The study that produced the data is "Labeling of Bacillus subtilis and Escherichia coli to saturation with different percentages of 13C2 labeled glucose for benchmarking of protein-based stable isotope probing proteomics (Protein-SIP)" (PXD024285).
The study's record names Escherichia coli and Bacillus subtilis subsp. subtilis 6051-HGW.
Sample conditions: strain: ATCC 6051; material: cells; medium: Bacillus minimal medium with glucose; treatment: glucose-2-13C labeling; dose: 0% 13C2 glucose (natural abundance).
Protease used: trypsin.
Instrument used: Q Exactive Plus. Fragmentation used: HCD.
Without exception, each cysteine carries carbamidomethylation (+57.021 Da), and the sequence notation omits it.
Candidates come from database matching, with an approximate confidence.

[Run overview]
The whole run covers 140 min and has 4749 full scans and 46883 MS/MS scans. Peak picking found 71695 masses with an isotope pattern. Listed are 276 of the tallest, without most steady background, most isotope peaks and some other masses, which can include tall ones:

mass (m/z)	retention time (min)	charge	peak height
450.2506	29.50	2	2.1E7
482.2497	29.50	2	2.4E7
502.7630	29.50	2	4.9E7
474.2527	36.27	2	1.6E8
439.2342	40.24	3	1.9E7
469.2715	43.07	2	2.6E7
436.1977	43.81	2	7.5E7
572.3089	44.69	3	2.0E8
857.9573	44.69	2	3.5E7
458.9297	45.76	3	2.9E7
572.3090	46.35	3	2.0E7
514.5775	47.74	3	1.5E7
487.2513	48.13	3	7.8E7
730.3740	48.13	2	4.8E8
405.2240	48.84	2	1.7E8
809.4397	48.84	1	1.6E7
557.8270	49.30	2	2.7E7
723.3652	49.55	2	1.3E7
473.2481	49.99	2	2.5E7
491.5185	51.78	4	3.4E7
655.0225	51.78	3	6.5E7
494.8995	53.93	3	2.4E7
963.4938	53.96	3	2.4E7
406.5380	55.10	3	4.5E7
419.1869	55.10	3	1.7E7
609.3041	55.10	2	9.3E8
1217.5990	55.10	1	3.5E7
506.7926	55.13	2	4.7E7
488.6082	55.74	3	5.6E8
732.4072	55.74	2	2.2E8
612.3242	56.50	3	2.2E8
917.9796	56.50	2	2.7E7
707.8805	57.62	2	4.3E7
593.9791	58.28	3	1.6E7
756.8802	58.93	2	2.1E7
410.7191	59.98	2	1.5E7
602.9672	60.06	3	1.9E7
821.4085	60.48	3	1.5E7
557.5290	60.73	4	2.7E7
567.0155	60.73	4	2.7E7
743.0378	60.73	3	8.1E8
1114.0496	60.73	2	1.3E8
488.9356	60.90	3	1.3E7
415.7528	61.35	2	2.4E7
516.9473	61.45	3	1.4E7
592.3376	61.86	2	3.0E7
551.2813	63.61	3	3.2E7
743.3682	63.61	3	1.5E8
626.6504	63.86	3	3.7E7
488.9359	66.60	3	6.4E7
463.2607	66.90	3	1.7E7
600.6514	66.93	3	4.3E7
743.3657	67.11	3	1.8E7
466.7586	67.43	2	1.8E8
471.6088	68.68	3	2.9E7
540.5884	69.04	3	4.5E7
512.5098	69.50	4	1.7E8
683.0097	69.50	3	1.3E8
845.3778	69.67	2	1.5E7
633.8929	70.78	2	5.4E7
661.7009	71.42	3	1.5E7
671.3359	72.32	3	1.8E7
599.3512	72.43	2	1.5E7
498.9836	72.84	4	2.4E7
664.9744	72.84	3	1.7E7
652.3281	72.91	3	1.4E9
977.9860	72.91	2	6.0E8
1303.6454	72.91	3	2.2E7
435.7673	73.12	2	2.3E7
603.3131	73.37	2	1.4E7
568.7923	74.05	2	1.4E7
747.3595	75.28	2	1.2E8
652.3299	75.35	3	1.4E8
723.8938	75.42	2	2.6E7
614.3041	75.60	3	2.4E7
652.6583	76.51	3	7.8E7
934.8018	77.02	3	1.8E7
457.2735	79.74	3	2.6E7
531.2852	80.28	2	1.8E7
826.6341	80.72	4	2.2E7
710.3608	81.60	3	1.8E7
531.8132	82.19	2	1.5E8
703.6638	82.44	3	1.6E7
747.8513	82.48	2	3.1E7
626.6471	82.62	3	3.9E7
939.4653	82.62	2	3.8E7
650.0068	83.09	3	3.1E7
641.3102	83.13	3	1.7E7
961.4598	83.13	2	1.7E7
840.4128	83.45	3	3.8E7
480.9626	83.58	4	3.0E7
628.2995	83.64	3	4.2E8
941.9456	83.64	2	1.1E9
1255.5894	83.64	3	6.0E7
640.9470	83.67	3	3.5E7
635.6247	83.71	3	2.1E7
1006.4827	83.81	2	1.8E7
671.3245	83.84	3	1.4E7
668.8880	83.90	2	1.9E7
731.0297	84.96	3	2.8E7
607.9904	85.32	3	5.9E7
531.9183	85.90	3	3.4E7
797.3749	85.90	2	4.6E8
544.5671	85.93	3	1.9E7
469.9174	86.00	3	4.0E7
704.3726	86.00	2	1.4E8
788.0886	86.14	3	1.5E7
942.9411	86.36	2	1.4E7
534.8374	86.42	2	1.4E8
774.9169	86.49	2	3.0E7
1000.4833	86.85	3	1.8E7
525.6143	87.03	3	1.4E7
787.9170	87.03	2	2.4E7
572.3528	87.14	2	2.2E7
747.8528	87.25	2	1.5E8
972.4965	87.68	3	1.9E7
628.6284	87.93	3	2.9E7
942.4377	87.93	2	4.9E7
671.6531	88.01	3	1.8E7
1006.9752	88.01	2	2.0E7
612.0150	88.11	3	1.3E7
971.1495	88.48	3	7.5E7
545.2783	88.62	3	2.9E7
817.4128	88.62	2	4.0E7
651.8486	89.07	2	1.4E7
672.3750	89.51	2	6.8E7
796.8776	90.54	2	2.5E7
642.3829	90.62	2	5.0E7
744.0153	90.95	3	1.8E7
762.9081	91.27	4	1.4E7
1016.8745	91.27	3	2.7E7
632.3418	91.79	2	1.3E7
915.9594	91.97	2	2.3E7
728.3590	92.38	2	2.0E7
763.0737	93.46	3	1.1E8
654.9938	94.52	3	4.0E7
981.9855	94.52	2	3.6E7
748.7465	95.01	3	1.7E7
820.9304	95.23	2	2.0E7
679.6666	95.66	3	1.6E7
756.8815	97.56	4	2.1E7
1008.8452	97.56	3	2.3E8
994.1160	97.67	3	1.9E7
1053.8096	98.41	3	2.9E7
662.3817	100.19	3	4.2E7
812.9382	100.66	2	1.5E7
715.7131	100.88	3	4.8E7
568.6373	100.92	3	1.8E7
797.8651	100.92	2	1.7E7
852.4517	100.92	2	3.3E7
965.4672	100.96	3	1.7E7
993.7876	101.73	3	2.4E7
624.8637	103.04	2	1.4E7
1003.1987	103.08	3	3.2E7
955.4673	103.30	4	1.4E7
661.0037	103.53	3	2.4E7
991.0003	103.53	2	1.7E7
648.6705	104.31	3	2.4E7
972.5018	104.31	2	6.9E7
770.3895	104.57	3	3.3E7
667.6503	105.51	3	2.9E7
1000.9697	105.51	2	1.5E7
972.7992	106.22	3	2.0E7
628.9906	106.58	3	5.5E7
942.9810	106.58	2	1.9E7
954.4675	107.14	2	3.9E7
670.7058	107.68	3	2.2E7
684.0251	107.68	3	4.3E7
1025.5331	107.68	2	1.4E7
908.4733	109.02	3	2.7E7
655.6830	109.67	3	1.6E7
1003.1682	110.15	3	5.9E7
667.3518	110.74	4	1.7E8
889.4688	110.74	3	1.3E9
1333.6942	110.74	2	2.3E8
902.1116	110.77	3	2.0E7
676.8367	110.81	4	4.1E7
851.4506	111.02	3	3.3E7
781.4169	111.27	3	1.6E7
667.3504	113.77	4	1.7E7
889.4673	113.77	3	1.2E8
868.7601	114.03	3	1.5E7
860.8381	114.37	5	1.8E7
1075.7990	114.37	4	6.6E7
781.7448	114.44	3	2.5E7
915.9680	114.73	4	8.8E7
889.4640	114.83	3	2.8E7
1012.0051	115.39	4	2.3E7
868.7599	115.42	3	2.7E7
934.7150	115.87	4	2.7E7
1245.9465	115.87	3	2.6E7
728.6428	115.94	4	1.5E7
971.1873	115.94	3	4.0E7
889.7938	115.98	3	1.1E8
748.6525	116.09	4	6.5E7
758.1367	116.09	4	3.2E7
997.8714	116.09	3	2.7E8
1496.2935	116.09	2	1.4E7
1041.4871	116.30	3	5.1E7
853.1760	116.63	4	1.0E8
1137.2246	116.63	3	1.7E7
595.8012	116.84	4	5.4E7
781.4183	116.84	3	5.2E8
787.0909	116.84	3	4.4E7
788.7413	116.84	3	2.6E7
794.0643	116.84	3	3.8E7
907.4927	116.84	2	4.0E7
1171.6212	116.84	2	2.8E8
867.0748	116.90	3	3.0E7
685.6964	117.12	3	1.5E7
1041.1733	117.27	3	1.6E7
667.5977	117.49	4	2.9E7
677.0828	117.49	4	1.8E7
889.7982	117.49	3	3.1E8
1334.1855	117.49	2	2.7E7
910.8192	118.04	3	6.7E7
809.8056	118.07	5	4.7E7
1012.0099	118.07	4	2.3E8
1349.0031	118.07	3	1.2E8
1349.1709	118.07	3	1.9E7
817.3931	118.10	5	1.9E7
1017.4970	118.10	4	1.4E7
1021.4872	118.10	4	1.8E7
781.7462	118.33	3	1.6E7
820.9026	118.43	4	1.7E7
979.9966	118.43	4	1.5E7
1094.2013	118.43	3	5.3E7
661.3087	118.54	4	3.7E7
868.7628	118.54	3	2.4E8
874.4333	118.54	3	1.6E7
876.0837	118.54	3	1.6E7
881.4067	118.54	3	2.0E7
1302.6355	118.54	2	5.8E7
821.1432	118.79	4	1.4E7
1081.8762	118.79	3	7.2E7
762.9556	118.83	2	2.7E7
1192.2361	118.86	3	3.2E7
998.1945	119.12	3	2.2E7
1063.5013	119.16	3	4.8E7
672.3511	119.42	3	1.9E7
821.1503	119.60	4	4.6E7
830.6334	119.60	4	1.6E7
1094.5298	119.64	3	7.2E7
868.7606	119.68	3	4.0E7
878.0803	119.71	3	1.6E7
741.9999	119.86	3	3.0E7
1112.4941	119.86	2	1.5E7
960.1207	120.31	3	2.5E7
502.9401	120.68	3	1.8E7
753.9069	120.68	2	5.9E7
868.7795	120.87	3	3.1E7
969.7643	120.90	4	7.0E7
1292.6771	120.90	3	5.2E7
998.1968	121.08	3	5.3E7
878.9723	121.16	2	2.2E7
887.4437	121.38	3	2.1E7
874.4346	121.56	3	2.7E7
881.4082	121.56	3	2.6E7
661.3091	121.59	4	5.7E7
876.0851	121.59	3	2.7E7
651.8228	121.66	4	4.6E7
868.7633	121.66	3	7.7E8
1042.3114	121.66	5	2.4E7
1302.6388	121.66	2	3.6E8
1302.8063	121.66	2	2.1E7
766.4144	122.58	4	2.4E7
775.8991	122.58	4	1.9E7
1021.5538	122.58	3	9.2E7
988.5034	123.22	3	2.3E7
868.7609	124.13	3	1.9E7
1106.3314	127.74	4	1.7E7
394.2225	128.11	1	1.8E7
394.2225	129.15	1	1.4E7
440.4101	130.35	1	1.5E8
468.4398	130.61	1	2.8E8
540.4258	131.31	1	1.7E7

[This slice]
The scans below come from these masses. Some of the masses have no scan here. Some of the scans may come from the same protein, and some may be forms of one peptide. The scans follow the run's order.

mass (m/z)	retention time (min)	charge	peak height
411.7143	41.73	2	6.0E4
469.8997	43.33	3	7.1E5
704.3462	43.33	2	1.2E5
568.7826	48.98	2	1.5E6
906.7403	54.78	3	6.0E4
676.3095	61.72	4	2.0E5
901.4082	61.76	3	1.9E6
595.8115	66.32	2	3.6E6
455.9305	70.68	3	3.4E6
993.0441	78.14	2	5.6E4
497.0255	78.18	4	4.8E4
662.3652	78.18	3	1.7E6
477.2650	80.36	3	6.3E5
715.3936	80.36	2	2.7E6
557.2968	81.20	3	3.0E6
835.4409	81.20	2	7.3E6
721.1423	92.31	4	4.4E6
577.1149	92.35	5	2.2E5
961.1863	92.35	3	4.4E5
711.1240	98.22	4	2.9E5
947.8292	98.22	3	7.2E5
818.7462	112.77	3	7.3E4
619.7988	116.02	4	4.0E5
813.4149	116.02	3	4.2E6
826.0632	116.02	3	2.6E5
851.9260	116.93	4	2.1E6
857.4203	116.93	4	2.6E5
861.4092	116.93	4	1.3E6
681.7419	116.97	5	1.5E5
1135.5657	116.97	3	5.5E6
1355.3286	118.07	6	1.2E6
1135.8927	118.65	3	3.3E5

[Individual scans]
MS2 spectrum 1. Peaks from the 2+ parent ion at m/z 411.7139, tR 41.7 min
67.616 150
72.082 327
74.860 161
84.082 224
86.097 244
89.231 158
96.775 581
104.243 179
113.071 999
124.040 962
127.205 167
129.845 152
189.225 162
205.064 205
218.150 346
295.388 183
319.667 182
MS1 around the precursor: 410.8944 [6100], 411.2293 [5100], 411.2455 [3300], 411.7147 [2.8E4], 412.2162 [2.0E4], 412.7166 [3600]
Candidate: GM[+15.9949]VMAVAK
Chance of being right: 85%
Could also be: GMVM[+15.9949]AVAK (confidence 5%)
These differ only in where the modification sits.
Labelled peaks for the first candidate: 218.150 y2; 205.064 b2; 72.082 imm(V); 84.082 imm(K-NH3)

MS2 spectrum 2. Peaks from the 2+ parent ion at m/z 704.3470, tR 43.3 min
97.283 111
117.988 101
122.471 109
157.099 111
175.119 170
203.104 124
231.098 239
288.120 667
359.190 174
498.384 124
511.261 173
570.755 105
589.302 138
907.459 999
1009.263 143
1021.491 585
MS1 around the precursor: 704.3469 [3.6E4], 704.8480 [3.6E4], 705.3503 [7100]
Candidate: TEGVNPTGSFKDR
Chance of being right: 90%
Labelled peaks: 175.119 y1; 907.459 y8; 511.261 y9(2+); 589.302 y11(2+); 231.098 b2; 288.120 b3; 203.104 a2; 157.099 internal GV

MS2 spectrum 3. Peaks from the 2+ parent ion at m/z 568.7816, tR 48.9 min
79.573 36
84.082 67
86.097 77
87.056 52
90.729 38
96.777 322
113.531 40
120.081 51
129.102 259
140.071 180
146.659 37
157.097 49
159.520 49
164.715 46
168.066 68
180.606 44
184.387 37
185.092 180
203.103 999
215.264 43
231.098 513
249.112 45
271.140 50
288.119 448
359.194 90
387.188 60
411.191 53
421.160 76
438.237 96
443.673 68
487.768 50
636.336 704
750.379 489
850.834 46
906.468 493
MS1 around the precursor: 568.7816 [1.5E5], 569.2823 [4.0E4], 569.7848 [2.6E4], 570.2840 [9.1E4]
Relative to scan 2, this peptide measures about 271.13 Da lighter. Shared peaks include scan 2's b2 and b3. Moved by the same mass: that scan's y8 to 636.336 (y6 here).
Candidate: TEGVNPTGSFK
Chance of being right: 99%
Labelled peaks: 438.237 y4; 636.336 y6; 750.379 y7; 906.468 y9; 231.098 b2; 288.119 b3; 387.188 b4; 129.102 y1-H2O; 203.103 a2; 359.194 a4; 157.097 internal GV; 271.140 internal GVN; 84.082 imm(K-NH3); 87.056 imm(N); 120.081 imm(F)

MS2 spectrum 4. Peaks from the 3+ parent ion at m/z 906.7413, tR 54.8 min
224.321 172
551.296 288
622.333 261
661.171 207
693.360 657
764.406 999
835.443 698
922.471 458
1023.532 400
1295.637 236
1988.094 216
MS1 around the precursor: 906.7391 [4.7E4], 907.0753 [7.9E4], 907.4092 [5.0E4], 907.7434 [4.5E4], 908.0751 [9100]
Candidate: AKEEGNDTIM[+15.9949]CASTGNTSAAAAAYAAR
Chance of being right: 90%
Labelled peaks: 551.296 y5; 622.333 y6; 693.360 y7; 764.406 y8; 835.443 y9; 922.471 y10; 1023.532 y11; 1295.637 y14

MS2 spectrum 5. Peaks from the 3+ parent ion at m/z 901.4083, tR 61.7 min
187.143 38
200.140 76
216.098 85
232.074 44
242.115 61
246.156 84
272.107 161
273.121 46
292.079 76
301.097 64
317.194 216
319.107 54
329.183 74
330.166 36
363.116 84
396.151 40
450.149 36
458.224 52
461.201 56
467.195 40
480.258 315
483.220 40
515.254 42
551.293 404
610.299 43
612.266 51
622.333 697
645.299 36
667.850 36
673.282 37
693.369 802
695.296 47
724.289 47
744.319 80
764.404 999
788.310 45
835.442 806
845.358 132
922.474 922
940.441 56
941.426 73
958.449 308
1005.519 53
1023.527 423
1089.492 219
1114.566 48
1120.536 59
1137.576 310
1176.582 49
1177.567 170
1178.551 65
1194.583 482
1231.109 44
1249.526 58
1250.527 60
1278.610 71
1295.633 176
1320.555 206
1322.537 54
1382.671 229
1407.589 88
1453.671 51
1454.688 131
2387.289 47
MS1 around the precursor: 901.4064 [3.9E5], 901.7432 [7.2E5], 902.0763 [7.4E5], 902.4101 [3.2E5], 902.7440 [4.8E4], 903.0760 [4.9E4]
Compared with scan 4, the neutral mass is about 16.00 Da lighter. Recurring here: scan 4's y5, y6, y7, y8, y9, y10, y11 and y14.
Candidate: AKEEGNDTIMCASTGNTSAAAAAYAAR
Chance of being right: 99%
Labelled peaks: 246.156 y2; 317.194 y3; 480.258 y4; 551.293 y5; 622.333 y6; 693.369 y7; 764.404 y8; 835.442 y9; 922.474 y10; 1023.527 y11; 1137.576 y12; 1194.583 y13; 1295.633 y14; 1382.671 y15; 200.140 b2; 329.183 b3; 458.224 b4; 515.254 b5; 744.319 b7; 845.358 b8; 958.449 b9; 1089.492 b10; 1249.526 b11; 1320.555 b12; 1407.589 b13; 1005.519 y11-H2O; 1120.536 y12-NH3; 1176.582 y13-H2O; 1177.567 y13-NH3; 1278.610 y14-NH3; 612.266 b6-NH3; 940.441 b9-H2O; 941.426 b9-NH3; 695.296 b13-H2O(2+); 216.098 internal NT; 232.074 internal CA; 273.121 internal TGN; 292.079 internal MC; 301.097 internal CAS-H2O; 319.107 internal CAS; 330.166 internal DTI; 363.116 internal MCA; 450.149 internal MCAS; 1250.527 b11 isotope

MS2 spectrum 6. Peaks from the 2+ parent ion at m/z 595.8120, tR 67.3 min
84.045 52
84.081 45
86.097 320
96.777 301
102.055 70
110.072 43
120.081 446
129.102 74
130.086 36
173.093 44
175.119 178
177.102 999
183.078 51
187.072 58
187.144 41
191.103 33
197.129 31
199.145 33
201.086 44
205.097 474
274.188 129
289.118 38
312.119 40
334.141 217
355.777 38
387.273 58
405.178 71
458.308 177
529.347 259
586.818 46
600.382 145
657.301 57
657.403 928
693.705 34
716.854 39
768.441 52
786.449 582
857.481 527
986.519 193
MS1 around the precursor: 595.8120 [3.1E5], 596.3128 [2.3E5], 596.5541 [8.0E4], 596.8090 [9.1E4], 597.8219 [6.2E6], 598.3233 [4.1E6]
Candidate: GFEAEGAAAIVR
Chance of being right: 99%
Labelled peaks: 175.119 y1; 274.188 y2; 387.273 y3; 458.308 y4; 529.347 y5; 600.382 y6; 657.403 y7; 786.449 y8; 857.481 y9; 986.519 y10; 205.097 b2; 334.141 b3; 405.178 b4; 768.441 y8-H2O; 177.102 a2; 173.093 internal EA-CO; 183.078 internal EA-H2O; 187.072 internal EG; 201.086 internal EA; 84.045 imm(E-H2O); 86.097 imm(L/I); 102.055 imm(E); 120.081 imm(F)

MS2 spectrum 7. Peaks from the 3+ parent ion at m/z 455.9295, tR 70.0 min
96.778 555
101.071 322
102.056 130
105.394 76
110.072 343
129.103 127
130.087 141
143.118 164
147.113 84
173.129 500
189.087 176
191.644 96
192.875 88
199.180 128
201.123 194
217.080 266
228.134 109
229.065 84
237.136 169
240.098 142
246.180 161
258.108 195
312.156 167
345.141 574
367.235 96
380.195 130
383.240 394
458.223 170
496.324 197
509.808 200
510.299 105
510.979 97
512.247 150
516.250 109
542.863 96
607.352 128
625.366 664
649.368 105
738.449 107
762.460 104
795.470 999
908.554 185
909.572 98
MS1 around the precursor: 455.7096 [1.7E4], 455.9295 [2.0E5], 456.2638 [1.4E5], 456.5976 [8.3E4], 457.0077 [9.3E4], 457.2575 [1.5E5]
Candidate: LSEQLGIELHVK
Chance of being right: 99%
Labelled peaks: 147.113 y1; 246.180 y2; 383.240 y3; 496.324 y4; 625.366 y5; 738.449 y6; 795.470 y7; 908.554 y8; 201.123 b2; 458.223 b4; 129.103 y1-H2O; 130.087 y1-NH3; 607.352 y5-H2O; 509.808 y9-H2O(2+); 510.299 y9-NH3(2+); 312.156 b3-H2O; 173.129 a2; 189.087 internal SE-CO; 217.080 internal SE; 237.136 internal HV; 240.098 internal EQ-H2O; 258.108 internal EQ; 345.141 internal SEQ; 380.195 internal ELH; 101.071 imm(Q); 102.056 imm(E); 110.072 imm(H)

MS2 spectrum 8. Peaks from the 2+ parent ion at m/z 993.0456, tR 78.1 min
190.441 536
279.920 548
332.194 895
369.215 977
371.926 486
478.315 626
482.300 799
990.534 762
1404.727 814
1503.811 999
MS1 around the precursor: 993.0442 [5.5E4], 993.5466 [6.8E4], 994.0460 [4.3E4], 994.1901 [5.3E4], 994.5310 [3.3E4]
Candidate: SPIALVNSVNPYRIEGQK
Chance of being right: 90%
Labelled peaks: 332.194 y3; 990.534 y8; 1404.727 y12; 1503.811 y13; 369.215 b4; 482.300 b5

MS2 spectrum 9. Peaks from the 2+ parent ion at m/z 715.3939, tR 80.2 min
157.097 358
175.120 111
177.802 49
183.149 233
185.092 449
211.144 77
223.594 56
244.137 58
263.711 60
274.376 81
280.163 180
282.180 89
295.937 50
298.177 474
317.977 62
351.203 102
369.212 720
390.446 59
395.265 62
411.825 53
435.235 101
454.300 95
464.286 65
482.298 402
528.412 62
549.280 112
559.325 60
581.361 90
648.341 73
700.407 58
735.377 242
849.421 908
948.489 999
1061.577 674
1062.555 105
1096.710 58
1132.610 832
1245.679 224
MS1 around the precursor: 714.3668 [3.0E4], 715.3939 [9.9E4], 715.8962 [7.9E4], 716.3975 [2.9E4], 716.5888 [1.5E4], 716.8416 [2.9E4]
Relative to scan 8, the neutral mass is about 555.30 Da lighter. The peaks in common include that scan's b4 and b5. Moved by the same mass: scan 8's y8 to 435.235 (y3 here), y12 to 849.421 (y7 here), y13 to 948.489 (y8 here).
Candidate: SPIALVNSVNPYR
Chance of being right: 99%
Labelled peaks: 175.120 y1; 435.235 y3; 549.280 y4; 648.341 y5; 735.377 y6; 849.421 y7; 948.489 y8; 1061.577 y9; 1132.610 y10; 1245.679 y11; 185.092 b2; 298.177 b3; 369.212 b4; 482.298 b5; 581.361 b6; 280.163 b3-H2O; 351.203 b4-H2O; 464.286 b5-H2O; 157.097 a2; 454.300 a5; 183.149 internal PI-CO; 211.144 internal PI; 282.180 internal PIA; 395.265 internal PIAL

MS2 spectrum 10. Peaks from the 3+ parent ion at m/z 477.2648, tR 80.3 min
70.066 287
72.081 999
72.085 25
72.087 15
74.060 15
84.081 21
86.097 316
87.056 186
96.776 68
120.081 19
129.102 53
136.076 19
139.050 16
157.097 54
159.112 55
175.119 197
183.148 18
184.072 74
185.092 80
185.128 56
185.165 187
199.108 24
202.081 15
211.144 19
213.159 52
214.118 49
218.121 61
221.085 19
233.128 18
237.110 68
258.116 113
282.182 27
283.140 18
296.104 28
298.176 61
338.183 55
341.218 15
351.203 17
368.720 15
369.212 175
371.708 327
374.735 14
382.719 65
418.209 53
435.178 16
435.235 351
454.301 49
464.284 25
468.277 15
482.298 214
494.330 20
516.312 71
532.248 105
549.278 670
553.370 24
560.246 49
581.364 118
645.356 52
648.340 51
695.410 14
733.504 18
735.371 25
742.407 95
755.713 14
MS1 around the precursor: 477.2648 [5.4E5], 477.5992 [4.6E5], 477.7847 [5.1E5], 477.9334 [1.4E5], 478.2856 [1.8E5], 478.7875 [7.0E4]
The same neutral mass as scan 9, in a different charge state and at about the same time. Shared peaks include that scan's b4, b5, b6, y1, y3, y4, y5 and y6.
Candidate: SPIALVNSVNPYR
Chance of being right: 99%
Labelled peaks: 175.119 y1; 338.183 y2; 435.235 y3; 218.121 y3(2+); 549.278 y4; 648.340 y5; 735.371 y6; 185.092 b2; 298.176 b3; 369.212 b4; 482.298 b5; 581.364 b6; 695.410 b7; 418.209 y3-NH3; 532.248 y4-NH3; 351.203 b4-H2O; 464.284 b5-H2O; 157.097 a2; 341.218 a4; 454.301 a5; 553.370 a6; 183.148 internal PI-CO; 184.072 internal NS-H2O; 185.128 internal IA; 185.165 internal LV-CO; 202.081 internal NS; 211.144 internal PI; 213.159 internal LV; 214.118 internal VN; 282.182 internal PIA; 494.330 internal PIALV; 70.066 imm(P); 72.081 imm(V); 86.097 imm(L/I); 87.056 imm(N); 136.076 imm(Y)

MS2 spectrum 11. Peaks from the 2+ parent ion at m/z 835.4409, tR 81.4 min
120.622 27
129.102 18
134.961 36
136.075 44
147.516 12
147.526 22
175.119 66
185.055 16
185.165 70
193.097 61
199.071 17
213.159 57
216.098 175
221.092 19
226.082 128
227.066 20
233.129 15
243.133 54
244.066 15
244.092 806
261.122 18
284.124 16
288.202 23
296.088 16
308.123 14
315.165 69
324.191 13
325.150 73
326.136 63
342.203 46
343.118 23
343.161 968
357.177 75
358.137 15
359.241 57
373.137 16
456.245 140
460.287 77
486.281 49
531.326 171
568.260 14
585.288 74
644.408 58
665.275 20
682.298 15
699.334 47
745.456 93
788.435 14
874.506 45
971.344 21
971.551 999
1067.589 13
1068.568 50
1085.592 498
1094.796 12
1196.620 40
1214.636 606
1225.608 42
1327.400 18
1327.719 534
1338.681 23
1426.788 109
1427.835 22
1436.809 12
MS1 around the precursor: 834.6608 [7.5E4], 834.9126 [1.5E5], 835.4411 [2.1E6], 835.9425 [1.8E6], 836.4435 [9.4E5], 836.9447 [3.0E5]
Candidate: NEVIENPETIATAIR
Chance of being right: 99%
Labelled peaks: 175.119 y1; 288.202 y2; 359.241 y3; 460.287 y4; 531.326 y5; 644.408 y6; 745.456 y7; 874.506 y8; 971.551 y9; 486.281 y9(2+); 1085.592 y10; 1214.636 y11; 1327.719 y12; 1426.788 y13; 244.092 b2; 343.161 b3; 456.245 b4; 585.288 b5; 699.334 b6; 1067.589 y10-H2O; 1068.568 y10-NH3; 1196.620 y11-H2O; 226.082 b2-H2O; 227.066 b2-NH3; 325.150 b3-H2O; 326.136 b3-NH3; 568.260 b5-NH3; 682.298 b6-NH3; 216.098 a2; 315.165 a3; 185.165 internal VI-CO; 213.159 internal VI; 243.133 internal IE; 324.191 internal EVI-H2O; 342.203 internal EVI; 357.177 internal IEN

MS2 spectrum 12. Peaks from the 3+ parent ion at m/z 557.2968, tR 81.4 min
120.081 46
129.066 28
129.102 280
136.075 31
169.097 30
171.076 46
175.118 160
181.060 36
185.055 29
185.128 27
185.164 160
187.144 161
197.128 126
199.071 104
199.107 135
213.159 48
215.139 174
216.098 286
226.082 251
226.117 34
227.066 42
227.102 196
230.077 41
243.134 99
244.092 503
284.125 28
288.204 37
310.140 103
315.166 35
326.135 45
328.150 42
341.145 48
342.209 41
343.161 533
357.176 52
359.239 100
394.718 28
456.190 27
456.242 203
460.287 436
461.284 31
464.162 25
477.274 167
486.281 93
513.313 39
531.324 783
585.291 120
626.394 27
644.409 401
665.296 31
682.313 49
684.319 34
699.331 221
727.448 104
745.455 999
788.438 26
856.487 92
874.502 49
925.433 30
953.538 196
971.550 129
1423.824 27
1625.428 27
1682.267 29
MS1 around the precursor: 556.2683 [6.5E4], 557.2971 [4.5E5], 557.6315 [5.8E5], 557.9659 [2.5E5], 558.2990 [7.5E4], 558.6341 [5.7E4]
The same neutral mass as scan 11, at another charge and at about the same time. The peaks in common include scan 11's y3, y4, y5, y6, y7, y8, y9 and y9(2+).
Candidate: NEVIENPETIATAIR
Chance of being right: 99%
Labelled peaks: 175.118 y1; 288.204 y2; 359.239 y3; 460.287 y4; 531.324 y5; 644.409 y6; 745.455 y7; 874.502 y8; 971.550 y9; 486.281 y9(2+); 244.092 b2; 343.161 b3; 456.242 b4; 585.291 b5; 699.331 b6; 925.433 b8; 342.209 y3-NH3; 513.313 y5-H2O; 626.394 y6-H2O; 727.448 y7-H2O; 856.487 y8-H2O; 953.538 y9-H2O; 477.274 y9-H2O(2+); 226.082 b2-H2O; 227.066 b2-NH3; 326.135 b3-NH3; 216.098 a2; 315.166 a3; 185.128 internal IA; 185.164 internal VI-CO; 187.144 internal TI-CO; 197.128 internal TI-H2O; 199.107 internal PE-CO; 213.159 internal VI; 215.139 internal TI; 227.102 internal PE; 243.134 internal IE; 310.140 internal PET-H2O; 328.150 internal PET; 341.145 internal ENP; 357.176 internal IEN

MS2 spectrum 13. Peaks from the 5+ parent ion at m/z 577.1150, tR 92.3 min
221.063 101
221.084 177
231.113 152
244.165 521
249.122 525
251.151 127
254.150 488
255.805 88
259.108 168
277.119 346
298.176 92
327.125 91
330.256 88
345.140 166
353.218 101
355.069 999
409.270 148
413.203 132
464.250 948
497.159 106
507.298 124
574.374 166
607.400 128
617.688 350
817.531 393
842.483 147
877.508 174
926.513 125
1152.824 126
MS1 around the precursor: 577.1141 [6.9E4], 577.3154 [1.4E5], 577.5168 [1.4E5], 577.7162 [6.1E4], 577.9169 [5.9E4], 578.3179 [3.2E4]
Candidate: EFLPVTDQTPALTLHEGNTPLIHLPK
Chance of being right: 60%
Labelled peaks: 244.165 y2; 607.400 y5; 817.531 y7; 409.270 y7(2+); 877.508 y16(2+); 617.688 y17(3+); 277.119 b2; 259.108 b2-H2O; 249.122 a2; 298.176 internal PVT; 345.140 internal TDQ; 413.203 internal PVTD; 574.374 internal PLIHL

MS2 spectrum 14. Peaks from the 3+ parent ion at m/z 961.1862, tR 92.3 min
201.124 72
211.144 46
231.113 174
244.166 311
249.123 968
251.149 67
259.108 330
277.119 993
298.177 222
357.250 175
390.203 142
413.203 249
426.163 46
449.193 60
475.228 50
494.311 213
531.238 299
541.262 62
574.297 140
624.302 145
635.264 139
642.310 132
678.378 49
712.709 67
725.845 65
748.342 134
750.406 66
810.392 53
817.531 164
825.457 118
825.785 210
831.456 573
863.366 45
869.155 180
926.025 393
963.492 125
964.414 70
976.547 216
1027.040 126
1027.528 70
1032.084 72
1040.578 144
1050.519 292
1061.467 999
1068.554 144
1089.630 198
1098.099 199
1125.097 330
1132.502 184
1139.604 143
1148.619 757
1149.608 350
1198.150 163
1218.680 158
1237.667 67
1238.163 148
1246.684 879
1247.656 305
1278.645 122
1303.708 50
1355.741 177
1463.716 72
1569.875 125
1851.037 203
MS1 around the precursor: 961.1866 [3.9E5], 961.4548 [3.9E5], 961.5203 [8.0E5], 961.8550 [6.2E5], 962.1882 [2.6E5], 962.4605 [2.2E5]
Candidate: EFLPVTDQTPALTLHEGNTPLIHLPK
Chance of being right: 99%
Labelled peaks: 244.166 y2; 357.250 y3; 494.311 y4; 817.531 y7; 1089.630 y10; 1218.680 y11; 1355.741 y12; 678.378 y12(2+); 1569.875 y14; 1851.037 y17; 926.025 y17(2+); 976.547 y18(2+); 1040.578 y19(2+); 1098.099 y20(2+); 1148.619 y21(2+); 1198.150 y22(2+); 1246.684 y23(2+); 831.456 y23(3+); 869.155 y24(3+); 277.119 b2; 390.203 b3; 1032.084 y19-NH3(2+); 1139.604 y21-H2O(2+); 1237.667 y23-H2O(2+); 1238.163 y23-NH3(2+); 259.108 b2-H2O; 249.123 a2; 201.124 internal VT; 211.144 internal LP; 251.149 internal LH; 298.177 internal PVT; 413.203 internal PVTD; 541.262 internal PVTDQ; 642.310 internal PVTDQT
Probably mixed in: GEPTLELNDKGGYFDLAPTDLGENCR, charge 3, m/z 961.12; its peaks: 449.193 y3; 748.342 y6; 863.366 y7; 964.414 y8; 1061.467 y9; 1132.502 y10

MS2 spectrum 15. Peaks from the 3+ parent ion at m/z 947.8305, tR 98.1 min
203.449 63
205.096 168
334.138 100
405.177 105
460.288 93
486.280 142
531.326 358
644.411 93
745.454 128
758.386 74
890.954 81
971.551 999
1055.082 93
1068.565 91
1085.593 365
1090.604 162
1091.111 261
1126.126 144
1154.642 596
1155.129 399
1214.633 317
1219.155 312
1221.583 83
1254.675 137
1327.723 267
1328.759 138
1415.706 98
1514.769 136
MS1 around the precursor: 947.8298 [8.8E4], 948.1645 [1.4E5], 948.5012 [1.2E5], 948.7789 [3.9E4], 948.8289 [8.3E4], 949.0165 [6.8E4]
Against scan 12, the neutral mass is about 1171.60 Da heavier. Shared peaks include that scan's y4, y5, y6, y7, y9 and y9(2+). Moved by the same mass: scan 12's b2 to 1415.706 (b14 here), b3 to 1514.769 (b15 here).
Candidate: GFEAEGAAAIVRNEVIENPETIATAIR
Chance of being right: 99%
Labelled peaks: 460.288 y4; 531.326 y5; 644.411 y6; 745.454 y7; 971.551 y9; 486.280 y9(2+); 1085.593 y10; 1214.633 y11; 1327.723 y12; 1055.082 y19(2+); 1090.604 y20(2+); 1126.126 y21(2+); 1154.642 y22(2+); 1219.155 y23(2+); 1254.675 y24(2+); 205.096 b2; 334.138 b3; 405.177 b4; 1415.706 b14; 1514.769 b15; 1068.565 y10-NH3; 1091.111 y20(2+) isotope

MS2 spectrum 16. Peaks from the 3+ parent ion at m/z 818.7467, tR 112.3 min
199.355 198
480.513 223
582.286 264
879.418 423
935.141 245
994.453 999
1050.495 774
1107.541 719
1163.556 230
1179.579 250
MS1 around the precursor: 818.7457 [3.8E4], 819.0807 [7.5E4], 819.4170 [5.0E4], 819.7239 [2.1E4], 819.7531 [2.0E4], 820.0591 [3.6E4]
Candidate: LAQAVM[+15.9949]YGAEIIAIDGNFDDALK
Chance of being right: 60%
Labelled peaks: 879.418 y8; 994.453 y9; 1107.541 y10; 1050.495 b10; 1163.556 b11

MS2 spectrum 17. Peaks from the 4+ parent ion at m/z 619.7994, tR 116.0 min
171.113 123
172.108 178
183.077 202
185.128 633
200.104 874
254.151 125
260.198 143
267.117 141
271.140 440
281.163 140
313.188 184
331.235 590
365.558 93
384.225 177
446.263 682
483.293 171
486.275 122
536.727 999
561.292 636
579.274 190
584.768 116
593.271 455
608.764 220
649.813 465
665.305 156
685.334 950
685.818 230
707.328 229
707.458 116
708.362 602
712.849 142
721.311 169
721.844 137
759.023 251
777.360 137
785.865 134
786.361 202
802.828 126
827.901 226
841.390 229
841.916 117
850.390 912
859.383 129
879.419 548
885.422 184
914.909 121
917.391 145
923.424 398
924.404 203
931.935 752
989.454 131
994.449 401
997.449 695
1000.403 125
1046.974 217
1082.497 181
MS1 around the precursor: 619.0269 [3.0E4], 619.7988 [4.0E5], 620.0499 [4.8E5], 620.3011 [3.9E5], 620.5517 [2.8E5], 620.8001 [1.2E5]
Candidate: not identified

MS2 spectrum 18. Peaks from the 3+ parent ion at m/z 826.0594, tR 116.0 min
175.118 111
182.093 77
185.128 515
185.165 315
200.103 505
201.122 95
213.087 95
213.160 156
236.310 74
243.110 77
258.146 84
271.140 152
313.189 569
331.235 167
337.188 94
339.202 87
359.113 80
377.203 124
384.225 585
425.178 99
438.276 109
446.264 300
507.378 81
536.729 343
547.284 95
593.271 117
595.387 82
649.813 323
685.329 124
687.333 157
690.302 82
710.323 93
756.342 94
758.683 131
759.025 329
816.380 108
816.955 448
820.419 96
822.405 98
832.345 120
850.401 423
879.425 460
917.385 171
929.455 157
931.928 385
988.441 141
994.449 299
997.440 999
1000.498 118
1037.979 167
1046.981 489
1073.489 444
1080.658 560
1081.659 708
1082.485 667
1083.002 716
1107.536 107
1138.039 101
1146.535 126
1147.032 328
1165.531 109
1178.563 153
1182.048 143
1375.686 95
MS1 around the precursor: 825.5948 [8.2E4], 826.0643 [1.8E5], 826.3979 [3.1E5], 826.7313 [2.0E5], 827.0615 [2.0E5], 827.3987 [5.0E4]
Candidate: LAQAVMYGAEIIAIDGNFDDALK, carrying a calcium ion in place of two protons (+37.947 Da) at an undetermined site
Chance of being right: 90%
Labelled peaks: 331.235 y3; 446.264 y4; 822.405 y7; 879.425 y8; 994.449 y9; 1107.536 y10; 1178.563 y11; 850.401 y16(2+); 931.928 y17(2+); 997.440 y18(2+); 1046.981 y19(2+); 1082.485 y20(2+); 1146.535 y21(2+); 1182.048 y22(2+); 185.128 b2; 313.189 b3; 384.225 b4; 988.441 y18-H2O(2+); 1037.979 y19-H2O(2+); 1073.489 y20-H2O(2+); 200.103 internal AQ; 271.140 internal AQA; 1147.032 y21(2+) isotope

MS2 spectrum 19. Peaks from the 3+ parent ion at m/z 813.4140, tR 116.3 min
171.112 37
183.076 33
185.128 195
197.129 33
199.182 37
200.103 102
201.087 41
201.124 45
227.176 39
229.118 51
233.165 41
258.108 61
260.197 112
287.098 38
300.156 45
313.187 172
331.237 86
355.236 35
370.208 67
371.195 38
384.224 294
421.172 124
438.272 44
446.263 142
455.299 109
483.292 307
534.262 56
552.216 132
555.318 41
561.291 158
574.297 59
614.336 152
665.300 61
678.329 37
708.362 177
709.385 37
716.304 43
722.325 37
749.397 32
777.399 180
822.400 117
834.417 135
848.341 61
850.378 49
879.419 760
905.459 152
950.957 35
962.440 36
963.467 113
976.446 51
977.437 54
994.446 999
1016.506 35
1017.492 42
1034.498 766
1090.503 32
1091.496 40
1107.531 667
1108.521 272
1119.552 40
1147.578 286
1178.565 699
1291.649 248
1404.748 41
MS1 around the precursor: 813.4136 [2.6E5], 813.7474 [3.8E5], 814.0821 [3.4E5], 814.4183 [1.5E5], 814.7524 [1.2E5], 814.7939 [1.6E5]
Against scan 18, the neutral mass is about 37.94 Da lighter. Recurring here: scan 18's b4, y3, y4, y7, y8, y9, y10 and y11.
Candidate: LAQAVMYGAEIIAIDGNFDDALK
Chance of being right: 99%
Labelled peaks: 260.197 y2; 331.237 y3; 446.263 y4; 561.291 y5; 708.362 y6; 822.400 y7; 879.419 y8; 994.446 y9; 1107.531 y10; 1178.565 y11; 1291.649 y12; 1404.748 y13; 185.128 b2; 313.187 b3; 384.224 b4; 483.292 b5; 614.336 b6; 777.399 b7; 834.417 b8; 905.459 b9; 1034.498 b10; 1147.578 b11; 976.446 y9-H2O; 1090.503 y10-NH3; 455.299 a5; 749.397 a7; 171.112 internal AV; 183.076 internal AE-H2O; 199.182 internal II-CO; 200.103 internal AQ; 201.087 internal AE; 201.124 internal ID-CO; 227.176 internal II; 229.118 internal ID; 258.108 internal GAE; 287.098 internal DGN; 300.156 internal AID; 370.208 internal AQAV; 371.195 internal GAEI; 421.172 internal YGAE

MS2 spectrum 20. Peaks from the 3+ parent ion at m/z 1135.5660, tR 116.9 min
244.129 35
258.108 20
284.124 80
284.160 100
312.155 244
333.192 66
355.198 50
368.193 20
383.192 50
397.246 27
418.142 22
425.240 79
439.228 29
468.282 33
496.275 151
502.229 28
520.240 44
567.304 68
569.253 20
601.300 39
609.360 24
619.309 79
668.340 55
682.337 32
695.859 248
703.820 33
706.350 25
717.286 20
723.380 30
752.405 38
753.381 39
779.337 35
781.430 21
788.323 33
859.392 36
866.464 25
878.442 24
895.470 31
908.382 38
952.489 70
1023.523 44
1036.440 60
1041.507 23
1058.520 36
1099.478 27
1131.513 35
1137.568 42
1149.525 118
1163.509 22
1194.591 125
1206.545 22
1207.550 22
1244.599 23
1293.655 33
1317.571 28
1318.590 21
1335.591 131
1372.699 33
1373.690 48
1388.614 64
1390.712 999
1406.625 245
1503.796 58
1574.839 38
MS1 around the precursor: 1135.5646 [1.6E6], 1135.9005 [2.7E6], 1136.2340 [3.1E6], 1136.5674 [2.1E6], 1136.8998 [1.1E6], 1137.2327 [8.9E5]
Candidate: TAAFEVCEQLGEAPDVLAIPVGNAGNITAYWK
Chance of being right: 99%
Labelled peaks: 333.192 y2; 668.340 y5; 781.430 y6; 895.470 y7; 952.489 y8; 1023.523 y9; 1137.568 y10; 1194.591 y11; 1293.655 y12; 1390.712 y13; 695.859 y13(2+); 1503.796 y14; 752.405 y14(2+); 1574.839 y15; 244.129 b3; 520.240 b5; 619.309 b6; 779.337 b7; 908.382 b8; 1036.440 b9; 1149.525 b10; 1206.545 b11; 1335.591 b12; 1406.625 b13; 878.442 y7-NH3; 439.228 y7-H2O(2+); 1372.699 y13-H2O; 1373.690 y13-NH3; 502.229 b5-H2O; 601.300 b6-H2O; 1131.513 b10-H2O; 1317.571 b12-H2O; 1388.614 b13-H2O; 258.108 internal EQ; 284.124 internal APD; 312.155 internal PDV; 368.193 internal PVGN; 383.192 internal APDV; 418.142 internal CEQ; 425.240 internal PDVL; 496.275 internal PDVLA; 609.360 internal PDVLAI; 1207.550 b11 isotope

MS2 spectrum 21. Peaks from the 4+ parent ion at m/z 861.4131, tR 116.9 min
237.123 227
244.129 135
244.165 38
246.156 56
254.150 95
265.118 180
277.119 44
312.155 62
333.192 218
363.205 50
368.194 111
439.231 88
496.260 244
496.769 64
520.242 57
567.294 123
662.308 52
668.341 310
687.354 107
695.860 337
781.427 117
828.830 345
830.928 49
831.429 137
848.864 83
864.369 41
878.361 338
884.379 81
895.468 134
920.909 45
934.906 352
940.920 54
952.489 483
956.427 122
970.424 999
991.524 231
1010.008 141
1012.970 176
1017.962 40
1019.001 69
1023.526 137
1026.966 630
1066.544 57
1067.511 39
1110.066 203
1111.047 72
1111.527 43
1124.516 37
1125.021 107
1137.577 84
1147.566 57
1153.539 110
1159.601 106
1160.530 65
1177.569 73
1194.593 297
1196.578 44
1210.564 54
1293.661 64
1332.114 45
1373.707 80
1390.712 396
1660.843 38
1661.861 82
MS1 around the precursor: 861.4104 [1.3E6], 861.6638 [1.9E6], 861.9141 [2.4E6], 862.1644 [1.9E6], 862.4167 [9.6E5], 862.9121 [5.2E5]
Compared with scan 20, this peptide measures about 37.95 Da heavier. The peaks in common include that scan's y7, y8, y9, y10, y11, y12, y13 and y13(2+).
Candidate: TAAFEVCEQLGEAPDVLAIPVGNAGNITAYWK, carrying a calcium ion in place of two protons (+37.947 Da) at an undetermined site
Chance of being right: 90%
Labelled peaks: 333.192 y2; 496.260 y3; 567.294 y4; 668.341 y5; 781.427 y6; 895.468 y7; 952.489 y8; 1023.526 y9; 1137.577 y10; 1194.593 y11; 1293.661 y12; 1390.712 y13; 695.860 y13(2+); 1019.001 y19(2+); 1147.566 y22(2+); 244.129 b3; 520.242 b5; 439.231 y7-H2O(2+); 1177.569 y11-NH3; 1010.008 y19-H2O(2+); 254.150 internal PVG; 277.119 internal FE; 368.194 internal PVGN

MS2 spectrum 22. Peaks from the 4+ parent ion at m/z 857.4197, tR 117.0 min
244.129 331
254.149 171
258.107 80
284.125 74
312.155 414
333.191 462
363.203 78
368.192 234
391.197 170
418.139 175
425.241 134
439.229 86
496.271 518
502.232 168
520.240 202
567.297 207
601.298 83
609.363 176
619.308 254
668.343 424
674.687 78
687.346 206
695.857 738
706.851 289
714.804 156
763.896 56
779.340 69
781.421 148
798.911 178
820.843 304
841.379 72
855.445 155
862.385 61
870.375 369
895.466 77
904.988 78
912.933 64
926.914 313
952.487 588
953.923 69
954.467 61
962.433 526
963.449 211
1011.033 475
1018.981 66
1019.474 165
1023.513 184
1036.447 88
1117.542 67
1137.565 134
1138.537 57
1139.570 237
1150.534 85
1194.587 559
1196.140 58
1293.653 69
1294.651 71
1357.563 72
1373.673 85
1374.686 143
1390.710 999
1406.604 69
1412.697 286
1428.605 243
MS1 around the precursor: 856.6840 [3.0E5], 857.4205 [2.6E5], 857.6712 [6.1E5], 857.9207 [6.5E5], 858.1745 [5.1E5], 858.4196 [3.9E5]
Candidate: no reliable match

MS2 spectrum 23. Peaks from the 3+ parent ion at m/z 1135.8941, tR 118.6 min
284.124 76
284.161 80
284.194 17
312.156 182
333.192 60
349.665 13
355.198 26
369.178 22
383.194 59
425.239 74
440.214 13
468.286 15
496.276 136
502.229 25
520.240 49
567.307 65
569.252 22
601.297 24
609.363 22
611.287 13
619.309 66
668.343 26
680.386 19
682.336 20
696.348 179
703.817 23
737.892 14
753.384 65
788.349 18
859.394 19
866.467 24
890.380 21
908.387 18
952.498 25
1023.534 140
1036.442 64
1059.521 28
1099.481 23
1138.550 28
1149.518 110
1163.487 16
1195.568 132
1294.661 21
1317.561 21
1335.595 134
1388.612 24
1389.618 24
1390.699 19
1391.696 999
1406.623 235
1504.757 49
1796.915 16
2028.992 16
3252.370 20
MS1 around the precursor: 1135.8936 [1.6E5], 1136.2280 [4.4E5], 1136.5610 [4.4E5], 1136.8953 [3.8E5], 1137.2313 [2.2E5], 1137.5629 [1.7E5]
Compared with scan 20, this peptide measures about 0.98 Da heavier. Shared peaks include scan 20's b9, b10, b12, b13, y2, y5, y8 and y9. Shifted by that mass, divided by the ion's charge: that scan's y10 to 1138.550, y11 to 1195.568, y12 to 1294.661, y13 to 1391.696, y13(2+) to 696.348.
Candidate: TAAFEVCEQLGEAPDVLAIPVGN[+0.9840]AGNITAYWK
Chance of being right: 98%
Labelled peaks: 333.192 y2; 668.343 y5; 952.498 y8; 1023.534 y9; 1138.550 y10; 1195.568 y11; 1294.661 y12; 1391.696 y13; 696.348 y13(2+); 1504.757 y14; 520.240 b5; 619.309 b6; 908.387 b8; 1036.442 b9; 1149.518 b10; 1335.595 b12; 1406.623 b13; 502.229 b5-H2O; 601.297 b6-H2O; 890.380 b8-H2O; 1317.561 b12-H2O; 1388.612 b13-H2O; 1389.618 b13-NH3; 284.124 internal APD; 312.156 internal PDV; 369.178 internal PVGN[+0.9840]; 383.194 internal APDV; 425.239 internal PDVL; 440.214 internal PVGN[+0.9840]A; 496.276 internal PDVLA; 609.363 internal PDVLAI

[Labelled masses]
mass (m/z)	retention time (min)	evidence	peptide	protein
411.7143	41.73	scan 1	GM[+15.9949]VMAVAK (site uncertain)	thrC
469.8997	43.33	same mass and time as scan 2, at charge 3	TEGVNPTGSFKDR	thrC
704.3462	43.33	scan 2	TEGVNPTGSFKDR	thrC
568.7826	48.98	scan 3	TEGVNPTGSFK	thrC
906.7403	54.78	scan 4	AKEEGNDTIM[+15.9949]CASTGNTSAAAAAYAAR	thrC
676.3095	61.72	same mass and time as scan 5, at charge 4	AKEEGNDTIMCASTGNTSAAAAAYAAR	thrC
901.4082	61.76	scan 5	AKEEGNDTIMCASTGNTSAAAAAYAAR	thrC
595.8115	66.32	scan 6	GFEAEGAAAIVR	thrC
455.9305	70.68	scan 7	LSEQLGIELHVK	thrC
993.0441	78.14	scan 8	SPIALVNSVNPYRIEGQK	thrC
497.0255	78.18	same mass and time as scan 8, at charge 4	SPIALVNSVNPYRIEGQK	thrC
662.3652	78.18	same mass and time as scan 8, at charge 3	SPIALVNSVNPYRIEGQK	thrC
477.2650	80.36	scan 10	SPIALVNSVNPYR	thrC
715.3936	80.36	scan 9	SPIALVNSVNPYR	thrC
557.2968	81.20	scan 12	NEVIENPETIATAIR	thrC
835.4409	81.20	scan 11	NEVIENPETIATAIR	thrC
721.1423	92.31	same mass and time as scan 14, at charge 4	EFLPVTDQTPALTLHEGNTPLIHLPK	thrC
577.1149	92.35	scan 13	EFLPVTDQTPALTLHEGNTPLIHLPK (uncertain)	thrC, if the peptide is right
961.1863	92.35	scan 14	EFLPVTDQTPALTLHEGNTPLIHLPK	thrC
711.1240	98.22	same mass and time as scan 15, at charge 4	GFEAEGAAAIVRNEVIENPETIATAIR	thrC
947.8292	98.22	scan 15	GFEAEGAAAIVRNEVIENPETIATAIR	thrC
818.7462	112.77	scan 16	LAQAVM[+15.9949]YGAEIIAIDGNFDDALK (uncertain)	thrC, if the peptide is right
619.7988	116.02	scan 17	no label	-
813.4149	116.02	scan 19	LAQAVMYGAEIIAIDGNFDDALK	thrC
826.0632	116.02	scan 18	LAQAVMYGAEIIAIDGNFDDALK + a calcium ion in place of two protons (+37.947 Da) (site open)	thrC
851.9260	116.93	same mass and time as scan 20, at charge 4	TAAFEVCEQLGEAPDVLAIPVGNAGNITAYWK	thrC
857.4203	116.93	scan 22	no label	-
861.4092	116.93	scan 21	TAAFEVCEQLGEAPDVLAIPVGNAGNITAYWK, carrying a calcium ion in place of two protons (+37.947 Da) at an undetermined site	thrC
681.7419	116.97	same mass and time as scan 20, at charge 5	TAAFEVCEQLGEAPDVLAIPVGNAGNITAYWK	thrC
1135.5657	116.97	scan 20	TAAFEVCEQLGEAPDVLAIPVGNAGNITAYWK	thrC
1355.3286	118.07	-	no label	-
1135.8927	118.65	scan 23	TAAFEVCEQLGEAPDVLAIPVGN[+0.9840]AGNITAYWK	thrC

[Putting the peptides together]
- Scans 1, 2, 3, 4, 5, 6, 7, 8, 9, 10, 11, 12, 14, 15, 18, 19, 20, 21 and 23: 13 peptides of Threonine synthase (thrC, P04990). These scans cover residues 11-96, 115-137, 146-195 and 213-239 of its 352 residues. Scans 13 and 16 may belong here too.